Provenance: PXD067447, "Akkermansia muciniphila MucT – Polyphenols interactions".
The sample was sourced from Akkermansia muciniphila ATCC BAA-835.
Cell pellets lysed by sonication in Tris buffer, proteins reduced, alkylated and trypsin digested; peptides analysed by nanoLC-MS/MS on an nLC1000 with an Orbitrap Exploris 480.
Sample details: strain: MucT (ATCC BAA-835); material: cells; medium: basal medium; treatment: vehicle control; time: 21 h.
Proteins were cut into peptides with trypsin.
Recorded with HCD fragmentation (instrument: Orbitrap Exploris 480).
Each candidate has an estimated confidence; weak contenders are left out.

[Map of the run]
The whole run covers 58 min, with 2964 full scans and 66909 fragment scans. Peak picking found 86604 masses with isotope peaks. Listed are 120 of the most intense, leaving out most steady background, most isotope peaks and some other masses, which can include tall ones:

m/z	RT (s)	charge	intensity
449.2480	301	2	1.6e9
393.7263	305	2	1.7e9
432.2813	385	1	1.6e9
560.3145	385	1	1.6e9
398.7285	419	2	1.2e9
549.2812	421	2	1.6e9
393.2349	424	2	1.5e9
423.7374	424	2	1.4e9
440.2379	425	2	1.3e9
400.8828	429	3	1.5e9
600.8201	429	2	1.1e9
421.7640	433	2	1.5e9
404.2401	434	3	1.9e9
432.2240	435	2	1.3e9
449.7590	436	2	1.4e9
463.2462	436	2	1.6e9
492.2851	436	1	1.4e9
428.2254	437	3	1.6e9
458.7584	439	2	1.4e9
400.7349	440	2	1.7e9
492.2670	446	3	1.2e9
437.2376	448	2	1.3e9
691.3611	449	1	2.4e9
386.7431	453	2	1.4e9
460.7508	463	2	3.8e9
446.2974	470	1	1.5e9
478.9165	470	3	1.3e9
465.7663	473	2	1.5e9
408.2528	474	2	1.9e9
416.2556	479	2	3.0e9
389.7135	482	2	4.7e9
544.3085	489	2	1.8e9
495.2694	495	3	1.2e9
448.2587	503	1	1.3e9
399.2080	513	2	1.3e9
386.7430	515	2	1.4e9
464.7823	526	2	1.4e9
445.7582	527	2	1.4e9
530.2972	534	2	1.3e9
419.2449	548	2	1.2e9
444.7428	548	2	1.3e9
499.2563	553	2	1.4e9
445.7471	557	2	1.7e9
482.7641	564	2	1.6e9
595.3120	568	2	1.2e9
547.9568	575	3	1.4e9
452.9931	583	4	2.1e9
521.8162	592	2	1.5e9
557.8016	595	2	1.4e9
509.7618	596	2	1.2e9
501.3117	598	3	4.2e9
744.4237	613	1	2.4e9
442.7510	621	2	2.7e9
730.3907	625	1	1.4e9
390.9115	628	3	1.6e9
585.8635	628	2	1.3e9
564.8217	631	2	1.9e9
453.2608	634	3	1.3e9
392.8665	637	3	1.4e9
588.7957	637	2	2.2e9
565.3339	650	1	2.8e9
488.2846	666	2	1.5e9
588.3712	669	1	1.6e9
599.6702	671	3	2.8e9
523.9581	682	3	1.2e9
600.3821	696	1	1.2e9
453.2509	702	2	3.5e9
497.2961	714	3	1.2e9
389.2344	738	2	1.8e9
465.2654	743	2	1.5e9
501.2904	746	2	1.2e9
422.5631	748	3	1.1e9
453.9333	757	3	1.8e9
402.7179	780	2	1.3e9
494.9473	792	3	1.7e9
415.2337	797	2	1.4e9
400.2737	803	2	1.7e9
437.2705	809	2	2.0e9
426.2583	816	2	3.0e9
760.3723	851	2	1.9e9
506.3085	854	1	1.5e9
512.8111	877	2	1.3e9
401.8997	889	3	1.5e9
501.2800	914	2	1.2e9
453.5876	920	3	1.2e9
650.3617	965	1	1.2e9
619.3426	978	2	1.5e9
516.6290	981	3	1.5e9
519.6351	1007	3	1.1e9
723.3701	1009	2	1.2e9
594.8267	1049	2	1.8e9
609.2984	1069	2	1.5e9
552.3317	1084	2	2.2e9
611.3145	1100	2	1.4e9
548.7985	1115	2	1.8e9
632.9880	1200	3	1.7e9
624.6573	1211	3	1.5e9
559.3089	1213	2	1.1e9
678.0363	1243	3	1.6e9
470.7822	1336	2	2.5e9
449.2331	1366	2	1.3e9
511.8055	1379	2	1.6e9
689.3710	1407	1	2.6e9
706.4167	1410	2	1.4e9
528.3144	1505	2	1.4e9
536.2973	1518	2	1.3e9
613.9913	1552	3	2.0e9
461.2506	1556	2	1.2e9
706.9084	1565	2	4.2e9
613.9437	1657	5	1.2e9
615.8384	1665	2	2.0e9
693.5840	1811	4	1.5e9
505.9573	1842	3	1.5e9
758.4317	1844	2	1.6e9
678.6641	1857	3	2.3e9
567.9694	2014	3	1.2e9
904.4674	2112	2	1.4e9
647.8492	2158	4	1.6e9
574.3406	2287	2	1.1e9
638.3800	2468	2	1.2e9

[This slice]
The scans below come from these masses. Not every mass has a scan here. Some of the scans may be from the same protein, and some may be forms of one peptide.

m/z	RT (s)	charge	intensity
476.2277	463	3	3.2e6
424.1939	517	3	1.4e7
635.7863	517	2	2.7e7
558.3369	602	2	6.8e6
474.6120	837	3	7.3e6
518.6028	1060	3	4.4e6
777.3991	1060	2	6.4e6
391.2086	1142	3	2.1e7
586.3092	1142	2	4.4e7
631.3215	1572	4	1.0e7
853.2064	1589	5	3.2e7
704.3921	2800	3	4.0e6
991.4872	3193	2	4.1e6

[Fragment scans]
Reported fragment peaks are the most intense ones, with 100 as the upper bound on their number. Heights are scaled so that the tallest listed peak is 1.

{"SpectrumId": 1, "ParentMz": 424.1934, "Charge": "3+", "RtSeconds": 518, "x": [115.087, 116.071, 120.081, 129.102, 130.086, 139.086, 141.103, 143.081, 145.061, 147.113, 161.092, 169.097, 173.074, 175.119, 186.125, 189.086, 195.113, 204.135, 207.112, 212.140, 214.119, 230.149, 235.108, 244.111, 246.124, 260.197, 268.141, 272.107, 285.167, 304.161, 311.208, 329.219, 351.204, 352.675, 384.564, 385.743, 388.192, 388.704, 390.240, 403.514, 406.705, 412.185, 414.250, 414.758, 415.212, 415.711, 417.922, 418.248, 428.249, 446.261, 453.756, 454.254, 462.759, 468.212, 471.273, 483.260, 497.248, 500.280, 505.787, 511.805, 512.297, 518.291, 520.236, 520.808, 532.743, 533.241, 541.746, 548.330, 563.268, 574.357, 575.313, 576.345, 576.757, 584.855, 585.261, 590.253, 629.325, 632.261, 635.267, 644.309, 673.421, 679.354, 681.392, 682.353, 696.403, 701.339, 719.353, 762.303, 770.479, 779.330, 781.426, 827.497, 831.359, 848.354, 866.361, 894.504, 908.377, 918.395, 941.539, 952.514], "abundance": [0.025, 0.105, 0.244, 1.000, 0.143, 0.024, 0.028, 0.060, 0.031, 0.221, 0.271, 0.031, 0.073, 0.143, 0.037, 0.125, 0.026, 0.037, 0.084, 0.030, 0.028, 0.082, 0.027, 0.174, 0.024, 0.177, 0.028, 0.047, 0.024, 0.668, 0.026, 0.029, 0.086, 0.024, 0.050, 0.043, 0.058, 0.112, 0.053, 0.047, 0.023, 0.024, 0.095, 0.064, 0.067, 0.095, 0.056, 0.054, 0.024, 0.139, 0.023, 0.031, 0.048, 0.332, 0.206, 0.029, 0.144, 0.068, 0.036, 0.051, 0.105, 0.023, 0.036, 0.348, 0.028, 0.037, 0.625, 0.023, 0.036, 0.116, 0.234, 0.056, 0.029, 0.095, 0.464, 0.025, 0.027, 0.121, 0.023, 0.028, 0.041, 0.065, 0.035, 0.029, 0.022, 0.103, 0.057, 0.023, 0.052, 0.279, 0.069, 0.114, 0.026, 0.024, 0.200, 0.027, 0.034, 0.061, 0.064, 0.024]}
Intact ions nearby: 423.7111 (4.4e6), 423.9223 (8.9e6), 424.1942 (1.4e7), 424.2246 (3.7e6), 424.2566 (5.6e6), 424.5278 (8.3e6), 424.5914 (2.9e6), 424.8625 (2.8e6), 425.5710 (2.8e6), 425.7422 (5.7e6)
Identified fragments:
- 175.119: y1
- 304.161: y2
- 520.236: y4
- 635.267: y5
- 468.212: y8++
- 541.746: y9++
- 585.261: y10++
- 189.086: b2
- 831.359: y7-NH3
- 918.395: y8-NH3
- 532.743: y9-H2O++
- 161.092: a2
- 120.081: imm F
Rank 1: TSFSGRDTDER
Confidence in the match: 99%
Looks chimeric with: TKVNGPVKGELK, charge 3, m/z 423.92; its peaks: y1 147.113, b2 230.149, y2 260.197, b3 329.219, y4 446.261, b5 500.280, y5 574.357, y6 673.421, b7 696.403, y7 770.479, y8 827.497, y9 941.539

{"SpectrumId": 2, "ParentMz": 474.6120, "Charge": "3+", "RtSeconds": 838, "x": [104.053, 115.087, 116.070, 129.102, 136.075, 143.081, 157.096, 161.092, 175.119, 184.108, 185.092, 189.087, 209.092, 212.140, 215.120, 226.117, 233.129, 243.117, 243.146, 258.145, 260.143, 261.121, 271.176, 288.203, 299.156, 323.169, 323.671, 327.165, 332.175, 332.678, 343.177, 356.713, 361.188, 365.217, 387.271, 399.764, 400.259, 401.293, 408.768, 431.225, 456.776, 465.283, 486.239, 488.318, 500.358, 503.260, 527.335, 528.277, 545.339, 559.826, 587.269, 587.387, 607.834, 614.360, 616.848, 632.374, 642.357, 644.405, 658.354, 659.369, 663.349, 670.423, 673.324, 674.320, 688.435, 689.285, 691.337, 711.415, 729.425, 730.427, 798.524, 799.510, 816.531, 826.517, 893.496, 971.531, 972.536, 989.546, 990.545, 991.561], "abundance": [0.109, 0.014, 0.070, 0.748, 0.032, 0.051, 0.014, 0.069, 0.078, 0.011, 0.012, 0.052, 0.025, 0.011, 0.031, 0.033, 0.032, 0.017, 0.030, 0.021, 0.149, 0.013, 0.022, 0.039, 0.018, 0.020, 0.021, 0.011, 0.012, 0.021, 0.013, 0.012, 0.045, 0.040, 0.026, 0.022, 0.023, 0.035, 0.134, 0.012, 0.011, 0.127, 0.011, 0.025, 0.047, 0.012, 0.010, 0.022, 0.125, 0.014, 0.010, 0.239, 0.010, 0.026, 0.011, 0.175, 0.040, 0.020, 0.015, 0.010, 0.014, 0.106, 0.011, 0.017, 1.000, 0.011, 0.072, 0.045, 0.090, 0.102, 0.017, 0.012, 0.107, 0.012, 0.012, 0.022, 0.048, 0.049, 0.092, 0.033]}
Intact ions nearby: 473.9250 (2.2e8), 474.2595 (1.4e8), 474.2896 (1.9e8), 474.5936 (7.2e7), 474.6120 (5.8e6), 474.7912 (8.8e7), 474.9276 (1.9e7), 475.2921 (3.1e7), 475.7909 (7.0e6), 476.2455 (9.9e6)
Identified fragments: -
Rank 1: unassigned
Several fragments fit a peptide of similar m/z: STNKPYPSGTVLR, charge 3, m/z 473.92; its peaks: y1 175.119, b2 189.087, y2 288.203, y3 387.271, b4 431.225, y4 488.318, b5 528.277, y5 545.339, y6 632.374, b6 691.337, y7 729.425, y9 989.546

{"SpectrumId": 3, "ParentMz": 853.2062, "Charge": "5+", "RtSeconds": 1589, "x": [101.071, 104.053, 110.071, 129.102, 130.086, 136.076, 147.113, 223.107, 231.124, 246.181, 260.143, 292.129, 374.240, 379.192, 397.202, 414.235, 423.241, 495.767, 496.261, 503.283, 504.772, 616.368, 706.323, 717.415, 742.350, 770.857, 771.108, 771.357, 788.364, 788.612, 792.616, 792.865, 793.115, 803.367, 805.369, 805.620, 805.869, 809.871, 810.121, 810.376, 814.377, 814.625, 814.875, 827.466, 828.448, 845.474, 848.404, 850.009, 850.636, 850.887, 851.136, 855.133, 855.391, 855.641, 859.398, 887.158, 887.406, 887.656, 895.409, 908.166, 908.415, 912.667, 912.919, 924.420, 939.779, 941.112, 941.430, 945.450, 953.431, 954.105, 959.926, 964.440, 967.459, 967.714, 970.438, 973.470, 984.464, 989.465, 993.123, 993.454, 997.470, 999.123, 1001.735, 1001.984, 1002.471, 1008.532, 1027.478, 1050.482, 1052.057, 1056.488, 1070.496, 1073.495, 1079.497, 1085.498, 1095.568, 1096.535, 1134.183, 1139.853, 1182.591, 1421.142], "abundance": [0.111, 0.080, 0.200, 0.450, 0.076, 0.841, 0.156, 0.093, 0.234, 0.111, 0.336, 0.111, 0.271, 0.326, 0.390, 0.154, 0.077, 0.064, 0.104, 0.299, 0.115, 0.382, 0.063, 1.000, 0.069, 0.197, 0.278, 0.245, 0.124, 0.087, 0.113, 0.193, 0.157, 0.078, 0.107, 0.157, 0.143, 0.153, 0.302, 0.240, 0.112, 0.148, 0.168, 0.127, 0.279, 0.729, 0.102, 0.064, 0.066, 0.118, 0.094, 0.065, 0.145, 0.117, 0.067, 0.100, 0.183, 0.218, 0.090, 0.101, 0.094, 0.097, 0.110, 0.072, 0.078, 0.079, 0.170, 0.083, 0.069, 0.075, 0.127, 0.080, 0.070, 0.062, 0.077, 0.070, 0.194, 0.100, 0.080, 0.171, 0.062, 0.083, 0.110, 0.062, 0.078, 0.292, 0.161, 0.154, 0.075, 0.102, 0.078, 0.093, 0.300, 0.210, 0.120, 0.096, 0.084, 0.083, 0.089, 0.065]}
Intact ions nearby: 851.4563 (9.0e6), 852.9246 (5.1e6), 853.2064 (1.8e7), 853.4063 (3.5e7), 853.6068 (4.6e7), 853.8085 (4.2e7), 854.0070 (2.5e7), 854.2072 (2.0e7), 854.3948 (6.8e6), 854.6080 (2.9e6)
Identified fragments: -
Rank 1: unassigned

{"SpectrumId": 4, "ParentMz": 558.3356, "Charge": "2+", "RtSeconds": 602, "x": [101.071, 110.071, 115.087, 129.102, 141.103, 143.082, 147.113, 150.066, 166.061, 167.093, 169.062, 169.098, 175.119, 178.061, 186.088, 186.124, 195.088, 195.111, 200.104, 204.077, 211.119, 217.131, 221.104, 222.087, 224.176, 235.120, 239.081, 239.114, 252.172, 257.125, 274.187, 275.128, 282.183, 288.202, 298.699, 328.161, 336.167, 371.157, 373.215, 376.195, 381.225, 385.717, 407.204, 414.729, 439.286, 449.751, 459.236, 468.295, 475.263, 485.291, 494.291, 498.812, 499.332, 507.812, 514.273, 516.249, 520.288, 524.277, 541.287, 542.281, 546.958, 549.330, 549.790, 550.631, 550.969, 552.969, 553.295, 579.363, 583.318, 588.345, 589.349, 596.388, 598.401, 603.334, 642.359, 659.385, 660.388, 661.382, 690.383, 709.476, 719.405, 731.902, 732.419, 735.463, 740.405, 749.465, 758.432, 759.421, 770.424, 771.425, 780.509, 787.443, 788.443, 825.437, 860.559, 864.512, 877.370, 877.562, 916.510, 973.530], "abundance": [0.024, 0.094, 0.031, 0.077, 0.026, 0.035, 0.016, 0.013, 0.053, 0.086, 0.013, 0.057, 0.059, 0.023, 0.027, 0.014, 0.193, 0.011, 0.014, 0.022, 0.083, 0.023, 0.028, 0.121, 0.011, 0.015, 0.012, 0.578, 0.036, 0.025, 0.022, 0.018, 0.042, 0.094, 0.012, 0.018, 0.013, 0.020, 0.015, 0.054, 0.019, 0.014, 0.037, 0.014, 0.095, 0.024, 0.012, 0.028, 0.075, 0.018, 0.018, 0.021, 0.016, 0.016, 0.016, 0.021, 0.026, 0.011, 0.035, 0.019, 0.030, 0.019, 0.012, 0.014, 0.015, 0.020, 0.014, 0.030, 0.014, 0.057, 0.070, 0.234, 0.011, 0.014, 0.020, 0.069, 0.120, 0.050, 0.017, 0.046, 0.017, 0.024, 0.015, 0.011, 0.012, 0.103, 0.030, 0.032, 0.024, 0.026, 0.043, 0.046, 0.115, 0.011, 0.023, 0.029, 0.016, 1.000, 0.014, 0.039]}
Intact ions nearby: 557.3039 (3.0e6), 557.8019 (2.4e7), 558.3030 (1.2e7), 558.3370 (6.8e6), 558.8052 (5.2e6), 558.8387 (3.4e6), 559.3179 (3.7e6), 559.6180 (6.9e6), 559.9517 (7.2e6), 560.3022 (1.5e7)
Identified fragments:
- 147.113: y1
- 499.332: y4
- 596.388: y5
- 298.699: y5++
- 709.476: y6
- 780.509: y7
- 877.562: y8
- 439.286: y8++
- 507.812: y9++
- 239.114: b2
- 336.167: b3
- 407.204: b4
- 520.288: b5
- 485.291: b9++
- 129.102: y1-H2O
- 579.363: y5-NH3
- 221.104: b2-H2O
- 211.119: a2
- 549.330: precursor-H2O++
- 141.103: int. PA-CO
- 169.098: int. PA
- 195.111: int. PP
- 235.120: int. HP
- 282.183: int. PAL
- 110.071: imm H
Rank 1: THPALPPVRK
Confidence in the match: 90%
Looks chimeric with: AAGQQAIVSNR, charge 2, m/z 557.80; its peaks: b2 143.082, y1 175.119, b3 200.104, b4 328.161, y3 376.195, y4 475.263, y5 588.345, y6 659.385, y7 787.443

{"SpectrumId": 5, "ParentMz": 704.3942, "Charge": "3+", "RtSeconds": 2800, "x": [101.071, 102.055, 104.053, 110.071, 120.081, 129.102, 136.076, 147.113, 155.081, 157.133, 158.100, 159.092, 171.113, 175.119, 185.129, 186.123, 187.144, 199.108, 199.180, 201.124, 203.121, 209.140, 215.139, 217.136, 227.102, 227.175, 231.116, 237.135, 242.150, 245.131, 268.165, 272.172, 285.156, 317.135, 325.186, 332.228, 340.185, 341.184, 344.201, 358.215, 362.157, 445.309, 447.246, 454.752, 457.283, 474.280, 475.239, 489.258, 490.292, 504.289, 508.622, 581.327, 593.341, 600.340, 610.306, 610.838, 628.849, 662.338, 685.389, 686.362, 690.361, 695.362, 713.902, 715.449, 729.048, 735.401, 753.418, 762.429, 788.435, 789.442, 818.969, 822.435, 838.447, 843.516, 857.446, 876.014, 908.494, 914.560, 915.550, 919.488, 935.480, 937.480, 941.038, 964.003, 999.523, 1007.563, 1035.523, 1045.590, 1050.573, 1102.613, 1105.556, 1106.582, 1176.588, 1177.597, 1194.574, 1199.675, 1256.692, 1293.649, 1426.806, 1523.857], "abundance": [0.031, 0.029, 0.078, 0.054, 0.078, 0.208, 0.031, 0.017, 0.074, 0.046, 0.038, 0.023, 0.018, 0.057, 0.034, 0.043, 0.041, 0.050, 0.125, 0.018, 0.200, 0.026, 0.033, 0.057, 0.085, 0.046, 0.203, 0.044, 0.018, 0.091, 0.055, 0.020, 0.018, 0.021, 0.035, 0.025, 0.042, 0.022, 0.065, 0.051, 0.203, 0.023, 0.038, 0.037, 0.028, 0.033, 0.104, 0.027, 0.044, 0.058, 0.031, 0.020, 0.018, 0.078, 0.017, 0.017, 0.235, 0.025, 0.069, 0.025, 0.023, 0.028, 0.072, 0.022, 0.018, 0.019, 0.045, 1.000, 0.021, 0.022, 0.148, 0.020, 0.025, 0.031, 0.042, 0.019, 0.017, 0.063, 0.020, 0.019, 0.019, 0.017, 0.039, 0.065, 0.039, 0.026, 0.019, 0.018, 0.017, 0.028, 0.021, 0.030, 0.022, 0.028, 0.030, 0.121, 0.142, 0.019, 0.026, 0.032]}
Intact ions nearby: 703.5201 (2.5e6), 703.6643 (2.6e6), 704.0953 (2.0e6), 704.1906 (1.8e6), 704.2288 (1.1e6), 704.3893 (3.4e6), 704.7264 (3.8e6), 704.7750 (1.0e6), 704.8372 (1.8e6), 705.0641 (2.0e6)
Identified fragments:
- 175.119: y1
- 474.280: y3
- 715.449: y5
- 843.516: y6
- 914.560: y7
- 1045.590: y8
- 1102.613: y9
- 1199.675: y10
- 600.340: y10++
- 1256.692: y11
- 628.849: y11++
- 1426.806: y13
- 713.902: y13++
- 1523.857: y14
- 762.429: y14++
- 818.969: y15++
- 941.038: y17++
- 231.116: b2
- 362.157: b3
- 475.239: b4
- 685.389: b6
- 203.121: a2
- 447.246: a4
- 155.081: int. PG
- 171.113: int. GI
- 199.180: int. LL-CO
- 217.136: int. ML-CO
- 227.175: int. LL
- 245.131: int. ML
- 268.165: int. LPG
- 325.186: int. PGIG
- 344.201: int. VML
- 358.215: int. MLL
- 457.283: int. VMLL
- 101.071: imm Q
- 104.053: imm M
- 159.092: imm W
Rank 1: MVMLLPGIGPGMAQKLWIR
Confidence in the match: 99%

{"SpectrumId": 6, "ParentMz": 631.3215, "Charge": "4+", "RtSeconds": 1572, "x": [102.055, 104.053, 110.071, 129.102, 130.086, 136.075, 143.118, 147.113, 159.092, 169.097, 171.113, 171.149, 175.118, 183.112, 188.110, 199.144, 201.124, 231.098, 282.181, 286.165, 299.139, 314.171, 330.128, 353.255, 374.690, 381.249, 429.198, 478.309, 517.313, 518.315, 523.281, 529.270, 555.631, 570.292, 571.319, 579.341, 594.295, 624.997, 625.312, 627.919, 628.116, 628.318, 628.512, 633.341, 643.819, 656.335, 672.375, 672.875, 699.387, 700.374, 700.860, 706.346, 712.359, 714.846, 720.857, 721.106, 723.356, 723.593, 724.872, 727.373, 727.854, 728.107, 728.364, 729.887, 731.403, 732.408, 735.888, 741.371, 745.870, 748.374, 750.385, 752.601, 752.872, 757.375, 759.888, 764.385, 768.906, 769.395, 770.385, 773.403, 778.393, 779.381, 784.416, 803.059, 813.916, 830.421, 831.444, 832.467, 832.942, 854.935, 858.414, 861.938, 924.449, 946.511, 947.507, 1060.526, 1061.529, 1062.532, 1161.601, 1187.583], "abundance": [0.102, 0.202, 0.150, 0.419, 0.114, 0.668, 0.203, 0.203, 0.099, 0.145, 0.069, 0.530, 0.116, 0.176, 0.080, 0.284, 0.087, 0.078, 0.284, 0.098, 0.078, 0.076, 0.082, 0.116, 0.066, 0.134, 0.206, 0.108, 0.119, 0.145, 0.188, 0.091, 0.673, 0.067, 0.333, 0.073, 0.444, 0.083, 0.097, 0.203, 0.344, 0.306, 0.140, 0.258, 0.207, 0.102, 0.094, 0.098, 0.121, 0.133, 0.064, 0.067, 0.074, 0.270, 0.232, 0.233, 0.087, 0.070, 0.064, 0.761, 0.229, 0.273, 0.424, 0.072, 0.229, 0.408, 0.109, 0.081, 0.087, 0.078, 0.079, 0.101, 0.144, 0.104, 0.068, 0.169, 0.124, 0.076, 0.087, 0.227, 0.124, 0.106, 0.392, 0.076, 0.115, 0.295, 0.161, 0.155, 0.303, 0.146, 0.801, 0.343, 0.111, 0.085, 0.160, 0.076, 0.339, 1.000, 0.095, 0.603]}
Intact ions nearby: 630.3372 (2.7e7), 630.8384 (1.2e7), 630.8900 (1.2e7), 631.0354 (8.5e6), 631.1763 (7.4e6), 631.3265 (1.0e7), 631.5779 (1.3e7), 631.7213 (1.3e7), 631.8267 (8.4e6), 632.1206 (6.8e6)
Identified fragments:
- 147.113: y1
- 748.374: y6
- 374.690: y6++
- 1187.583: y10
- 594.295: y10++
- 700.374: y12++
- 735.888: y13++
- 784.416: y14++
- 523.281: y14+++
- 832.942: y15++
- 555.631: y15+++
- 727.373: b7
- 858.414: b8
- 129.102: y1-H2O
- 130.086: y1-NH3
- 201.124: y2-NH3
- 169.097: b2-H2O
- 830.421: a8
- 282.181: int. PAL
- 381.249: int. PALV
- 102.055: imm E
- 104.053: imm M
Rank 1: SVRPTGEMPPALVPLNDDRMQAK
Confidence in the match: 90%
Looks chimeric with: VVDDVVDGLTAR, charge 2, m/z 629.84; its peaks: y1 175.118, b2 199.144, b3 314.171, b4 429.198, y7 731.403, y10 1060.526

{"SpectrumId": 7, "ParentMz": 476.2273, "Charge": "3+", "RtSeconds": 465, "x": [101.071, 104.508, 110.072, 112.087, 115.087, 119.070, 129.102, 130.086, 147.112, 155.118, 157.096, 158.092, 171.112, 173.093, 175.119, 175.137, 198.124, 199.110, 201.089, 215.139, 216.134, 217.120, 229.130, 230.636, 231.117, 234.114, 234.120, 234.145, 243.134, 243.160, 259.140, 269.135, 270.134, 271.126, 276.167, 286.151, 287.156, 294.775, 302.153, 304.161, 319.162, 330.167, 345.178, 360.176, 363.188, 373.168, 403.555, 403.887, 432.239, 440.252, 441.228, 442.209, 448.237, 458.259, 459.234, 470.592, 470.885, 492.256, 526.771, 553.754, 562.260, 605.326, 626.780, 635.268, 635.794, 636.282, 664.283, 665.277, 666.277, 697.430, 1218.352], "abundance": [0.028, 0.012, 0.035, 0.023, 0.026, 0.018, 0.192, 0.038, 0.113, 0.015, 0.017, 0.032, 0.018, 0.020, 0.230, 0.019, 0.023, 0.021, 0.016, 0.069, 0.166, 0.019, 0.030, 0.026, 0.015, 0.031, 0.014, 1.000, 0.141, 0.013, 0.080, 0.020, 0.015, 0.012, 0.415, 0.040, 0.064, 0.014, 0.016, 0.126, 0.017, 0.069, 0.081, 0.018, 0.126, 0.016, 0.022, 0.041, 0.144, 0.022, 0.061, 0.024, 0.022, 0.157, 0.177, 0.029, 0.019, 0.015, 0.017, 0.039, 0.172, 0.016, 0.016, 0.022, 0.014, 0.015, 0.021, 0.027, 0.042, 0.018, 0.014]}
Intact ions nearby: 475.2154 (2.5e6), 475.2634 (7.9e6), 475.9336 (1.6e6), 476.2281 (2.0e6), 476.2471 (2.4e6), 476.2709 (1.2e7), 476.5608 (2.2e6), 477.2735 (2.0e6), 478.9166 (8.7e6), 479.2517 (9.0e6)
Against scan 1, the neutral mass is about 156.10 Da heavier. Recurring here: that scan's y1, y2 and y5.
Identified fragments:
- 175.119: y1
- 304.161: y2
- 635.268: y5
- 492.256: b4
- 562.260: b10++
- 626.780: b11++
- 158.092: y1-NH3
- 286.151: y2-H2O
- 112.087: imm R-NH3
Rank 1: RTSFSGRDTDER
Confidence in the match: 85%

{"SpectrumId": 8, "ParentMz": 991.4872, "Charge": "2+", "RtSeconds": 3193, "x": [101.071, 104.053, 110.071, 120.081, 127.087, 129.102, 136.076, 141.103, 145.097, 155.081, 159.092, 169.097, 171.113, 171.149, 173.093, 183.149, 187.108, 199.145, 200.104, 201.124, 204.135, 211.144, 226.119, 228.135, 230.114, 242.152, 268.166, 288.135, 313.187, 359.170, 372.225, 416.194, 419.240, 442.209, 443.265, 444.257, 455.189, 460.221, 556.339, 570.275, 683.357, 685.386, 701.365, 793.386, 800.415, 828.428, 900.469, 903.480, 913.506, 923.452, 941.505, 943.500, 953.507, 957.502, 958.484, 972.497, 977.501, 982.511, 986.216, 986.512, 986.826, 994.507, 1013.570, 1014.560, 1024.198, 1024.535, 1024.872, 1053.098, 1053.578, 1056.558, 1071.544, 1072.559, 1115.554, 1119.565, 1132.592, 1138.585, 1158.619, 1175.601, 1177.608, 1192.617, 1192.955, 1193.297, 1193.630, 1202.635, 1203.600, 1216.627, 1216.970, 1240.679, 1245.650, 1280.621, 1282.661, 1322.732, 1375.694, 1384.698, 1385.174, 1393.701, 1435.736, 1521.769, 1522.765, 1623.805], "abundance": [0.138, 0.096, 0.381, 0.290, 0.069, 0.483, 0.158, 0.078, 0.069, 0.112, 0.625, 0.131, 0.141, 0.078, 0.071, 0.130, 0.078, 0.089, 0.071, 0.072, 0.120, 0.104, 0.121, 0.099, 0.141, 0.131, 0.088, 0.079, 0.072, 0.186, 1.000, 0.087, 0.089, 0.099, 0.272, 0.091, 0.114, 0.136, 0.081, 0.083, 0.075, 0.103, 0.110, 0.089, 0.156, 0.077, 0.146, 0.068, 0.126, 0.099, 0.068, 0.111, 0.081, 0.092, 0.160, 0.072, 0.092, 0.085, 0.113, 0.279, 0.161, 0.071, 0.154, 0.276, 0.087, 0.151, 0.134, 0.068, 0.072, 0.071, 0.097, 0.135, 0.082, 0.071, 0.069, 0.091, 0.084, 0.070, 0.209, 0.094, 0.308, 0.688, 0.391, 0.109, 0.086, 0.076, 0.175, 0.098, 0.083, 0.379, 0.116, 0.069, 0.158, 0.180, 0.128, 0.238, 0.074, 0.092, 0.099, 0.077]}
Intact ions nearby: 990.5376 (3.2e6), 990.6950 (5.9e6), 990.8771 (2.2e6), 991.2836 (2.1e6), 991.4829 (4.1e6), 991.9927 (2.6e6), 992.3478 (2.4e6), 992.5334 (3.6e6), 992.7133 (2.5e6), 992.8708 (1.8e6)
Identified fragments:
- 204.135: y2
- 372.225: y4
- 443.265: y5
- 556.339: y6
- 685.386: y7
- 800.415: y8
- 913.506: y9
- 1014.560: y10
- 1177.608: y11
- 1280.621: y12
- 1393.701: y13
- 1521.769: y14
- 173.093: b2
- 359.170: b3
- 460.221: b4
- 701.365: b6
- 129.102: y1-H2O
- 187.108: y2-NH3
- 1375.694: y13-H2O
- 155.081: b2-H2O
- 442.209: b4-H2O
- 570.275: b5-H2O
- 683.357: b6-H2O
- 145.097: a2
- 226.119: int. PAG
- 416.194: int. WTQ
- 101.071: imm Q
- 136.076: imm Y
- 159.092: imm W
- 1522.765: y14 iso1
Rank 1: TAWTQLCYTLDELAPAGK picked at isotope +1
Confidence in the match: 99%

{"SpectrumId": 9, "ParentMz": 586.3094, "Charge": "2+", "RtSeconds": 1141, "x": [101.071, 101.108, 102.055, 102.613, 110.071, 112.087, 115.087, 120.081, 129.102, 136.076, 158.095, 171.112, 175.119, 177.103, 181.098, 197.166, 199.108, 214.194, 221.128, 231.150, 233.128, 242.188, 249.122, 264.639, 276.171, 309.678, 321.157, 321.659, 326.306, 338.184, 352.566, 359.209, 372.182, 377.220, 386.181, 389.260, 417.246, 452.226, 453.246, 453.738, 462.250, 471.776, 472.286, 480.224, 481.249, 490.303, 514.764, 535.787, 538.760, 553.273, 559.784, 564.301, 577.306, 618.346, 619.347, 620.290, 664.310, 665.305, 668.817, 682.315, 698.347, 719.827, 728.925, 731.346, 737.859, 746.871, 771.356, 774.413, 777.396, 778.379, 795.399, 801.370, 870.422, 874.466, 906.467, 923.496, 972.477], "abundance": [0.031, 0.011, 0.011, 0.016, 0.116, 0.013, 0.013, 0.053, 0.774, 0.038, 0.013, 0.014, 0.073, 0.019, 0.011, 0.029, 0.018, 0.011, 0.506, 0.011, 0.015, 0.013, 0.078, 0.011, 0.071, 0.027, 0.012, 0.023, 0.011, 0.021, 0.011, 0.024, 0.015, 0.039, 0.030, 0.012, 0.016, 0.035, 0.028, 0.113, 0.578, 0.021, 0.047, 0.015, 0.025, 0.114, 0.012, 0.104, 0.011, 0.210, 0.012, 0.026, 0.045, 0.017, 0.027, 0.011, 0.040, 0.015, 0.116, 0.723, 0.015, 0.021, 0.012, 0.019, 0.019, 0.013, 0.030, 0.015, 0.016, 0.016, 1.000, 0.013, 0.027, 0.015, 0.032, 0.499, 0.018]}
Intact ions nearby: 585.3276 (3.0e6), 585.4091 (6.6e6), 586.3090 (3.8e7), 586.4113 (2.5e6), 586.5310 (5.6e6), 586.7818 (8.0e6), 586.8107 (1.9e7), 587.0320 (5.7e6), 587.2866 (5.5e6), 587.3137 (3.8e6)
Identified fragments:
- 175.119: y1
- 338.184: y2
- 452.226: y3
- 553.273: y4
- 682.315: y5
- 795.399: y6
- 923.496: y7
- 462.250: y7++
- 535.787: y8++
- 249.122: b2
- 377.220: b3
- 490.303: b4
- 619.347: b5
- 158.095: y1-NH3
- 321.157: y2-NH3
- 664.310: y5-H2O
- 777.396: y6-H2O
- 778.379: y6-NH3
- 906.467: y7-NH3
- 453.246: y7-H2O++
- 453.738: y7-NH3++
- 359.209: b3-H2O
- 472.286: b4-H2O
- 221.128: a2
- 577.306: precursor-H2O++
- 214.194: int. KI-CO
- 242.188: int. KI
- 276.171: int. FK
- 101.108: imm K
- 102.055: imm E
- 112.087: imm R-NH3
- 120.081: imm F
- 136.076: imm Y
Rank 1: TFKIETNYR
Confidence in the match: 99%

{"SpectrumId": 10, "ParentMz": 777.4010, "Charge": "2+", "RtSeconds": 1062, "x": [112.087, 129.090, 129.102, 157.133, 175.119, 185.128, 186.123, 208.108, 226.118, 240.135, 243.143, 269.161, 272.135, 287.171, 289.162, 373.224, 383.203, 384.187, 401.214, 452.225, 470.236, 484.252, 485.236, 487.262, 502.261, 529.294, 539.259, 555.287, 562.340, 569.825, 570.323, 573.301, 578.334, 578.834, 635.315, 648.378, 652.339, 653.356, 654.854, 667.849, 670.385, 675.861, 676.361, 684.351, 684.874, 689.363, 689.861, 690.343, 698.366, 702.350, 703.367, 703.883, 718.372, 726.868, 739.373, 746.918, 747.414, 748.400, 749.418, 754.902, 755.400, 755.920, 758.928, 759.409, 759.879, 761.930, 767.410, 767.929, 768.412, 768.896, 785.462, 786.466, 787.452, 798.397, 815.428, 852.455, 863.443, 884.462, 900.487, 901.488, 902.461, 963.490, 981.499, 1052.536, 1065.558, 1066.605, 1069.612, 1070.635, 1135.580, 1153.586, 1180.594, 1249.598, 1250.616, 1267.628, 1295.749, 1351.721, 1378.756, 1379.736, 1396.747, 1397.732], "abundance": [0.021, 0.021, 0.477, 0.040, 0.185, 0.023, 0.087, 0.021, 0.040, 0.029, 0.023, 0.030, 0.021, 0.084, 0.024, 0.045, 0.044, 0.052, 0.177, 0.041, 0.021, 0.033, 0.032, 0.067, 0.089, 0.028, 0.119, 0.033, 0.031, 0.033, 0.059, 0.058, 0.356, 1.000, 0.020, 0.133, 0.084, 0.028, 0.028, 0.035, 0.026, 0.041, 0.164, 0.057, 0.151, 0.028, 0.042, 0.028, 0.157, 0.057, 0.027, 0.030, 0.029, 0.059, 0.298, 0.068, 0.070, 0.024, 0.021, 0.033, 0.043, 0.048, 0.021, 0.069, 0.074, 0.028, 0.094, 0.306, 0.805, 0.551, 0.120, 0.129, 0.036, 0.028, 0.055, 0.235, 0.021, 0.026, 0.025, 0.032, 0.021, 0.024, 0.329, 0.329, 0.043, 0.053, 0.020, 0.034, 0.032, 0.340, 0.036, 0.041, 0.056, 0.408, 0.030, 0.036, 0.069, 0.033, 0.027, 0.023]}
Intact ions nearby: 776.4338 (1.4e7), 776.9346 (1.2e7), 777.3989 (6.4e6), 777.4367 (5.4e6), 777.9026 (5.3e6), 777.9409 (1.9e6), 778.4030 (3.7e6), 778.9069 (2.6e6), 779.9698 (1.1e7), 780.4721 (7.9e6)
Identified fragments:
- 175.119: y1
- 289.162: y2
- 452.225: y3
- 539.259: y4
- 652.339: y5
- 739.373: y6
- 852.455: y7
- 981.499: y8
- 1052.536: y9
- 1153.586: y10
- 1267.628: y11
- 698.366: y12++
- 726.868: y13++
- 287.171: b3
- 401.214: b4
- 502.261: b5
- 573.301: b6
- 815.428: b8
- 902.461: b9
- 690.343: b13++
- 272.135: y2-NH3
- 635.315: y5-NH3
- 963.490: y8-H2O
- 1135.580: y10-H2O
- 689.363: y12-H2O++
- 269.161: b3-H2O
- 383.203: b4-H2O
- 384.187: b4-NH3
- 484.252: b5-H2O
- 485.236: b5-NH3
- 555.287: b6-H2O
- 798.397: b8-NH3
- 186.123: int. GK
- 243.143: int. KN
- 112.087: imm R-NH3
- 689.861: y12-H2O++ iso1
Rank 1: TGKNTAELSLSYNR
Confidence in the match: 99%

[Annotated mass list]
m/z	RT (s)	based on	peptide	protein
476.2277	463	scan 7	RTSFSGRDTDER	Uncharacterized protein (B2ULS3)
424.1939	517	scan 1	TSFSGRDTDER	Uncharacterized protein (B2ULS3)
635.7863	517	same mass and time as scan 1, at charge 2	TSFSGRDTDER	Uncharacterized protein (B2ULS3)
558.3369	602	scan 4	THPALPPVRK	Uncharacterized protein (B2ULS3)
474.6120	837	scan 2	unknown	-
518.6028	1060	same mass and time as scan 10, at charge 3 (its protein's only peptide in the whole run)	TGKNTAELSLSYNR	Secreted protein (B2UMY8) (rests on one peptide)
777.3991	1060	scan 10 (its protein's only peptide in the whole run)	TGKNTAELSLSYNR	Secreted protein (B2UMY8) (rests on one peptide)
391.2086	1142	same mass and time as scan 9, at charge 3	TFKIETNYR	DNA 3'-5' helicase (B2UPY5)
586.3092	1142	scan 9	TFKIETNYR	DNA 3'-5' helicase (B2UPY5)
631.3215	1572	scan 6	SVRPTGEMPPALVPLNDDRMQAK	DNA 3'-5' helicase (B2UPY5)
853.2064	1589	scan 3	unknown	-
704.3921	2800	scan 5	MVMLLPGIGPGMAQKLWIR	DNA 3'-5' helicase (B2UPY5)
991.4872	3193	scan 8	TAWTQLCYTLDELAPAGK picked at isotope +1	DNA 3'-5' helicase (B2UPY5)

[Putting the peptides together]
- Scans 1, 4 and 7: 3 peptides of Uncharacterized protein (Amuc_0122, B2ULS3). These scans cover residues 61-70 and 72-83 of its 162 residues.
- Scans 5, 6, 8 and 9: 4 peptides of DNA 3'-5' helicase (Amuc_0683, B2UPY5). These scans cover residues 298-306, 332-354, 433-451 and 482-499 of its 669 residues.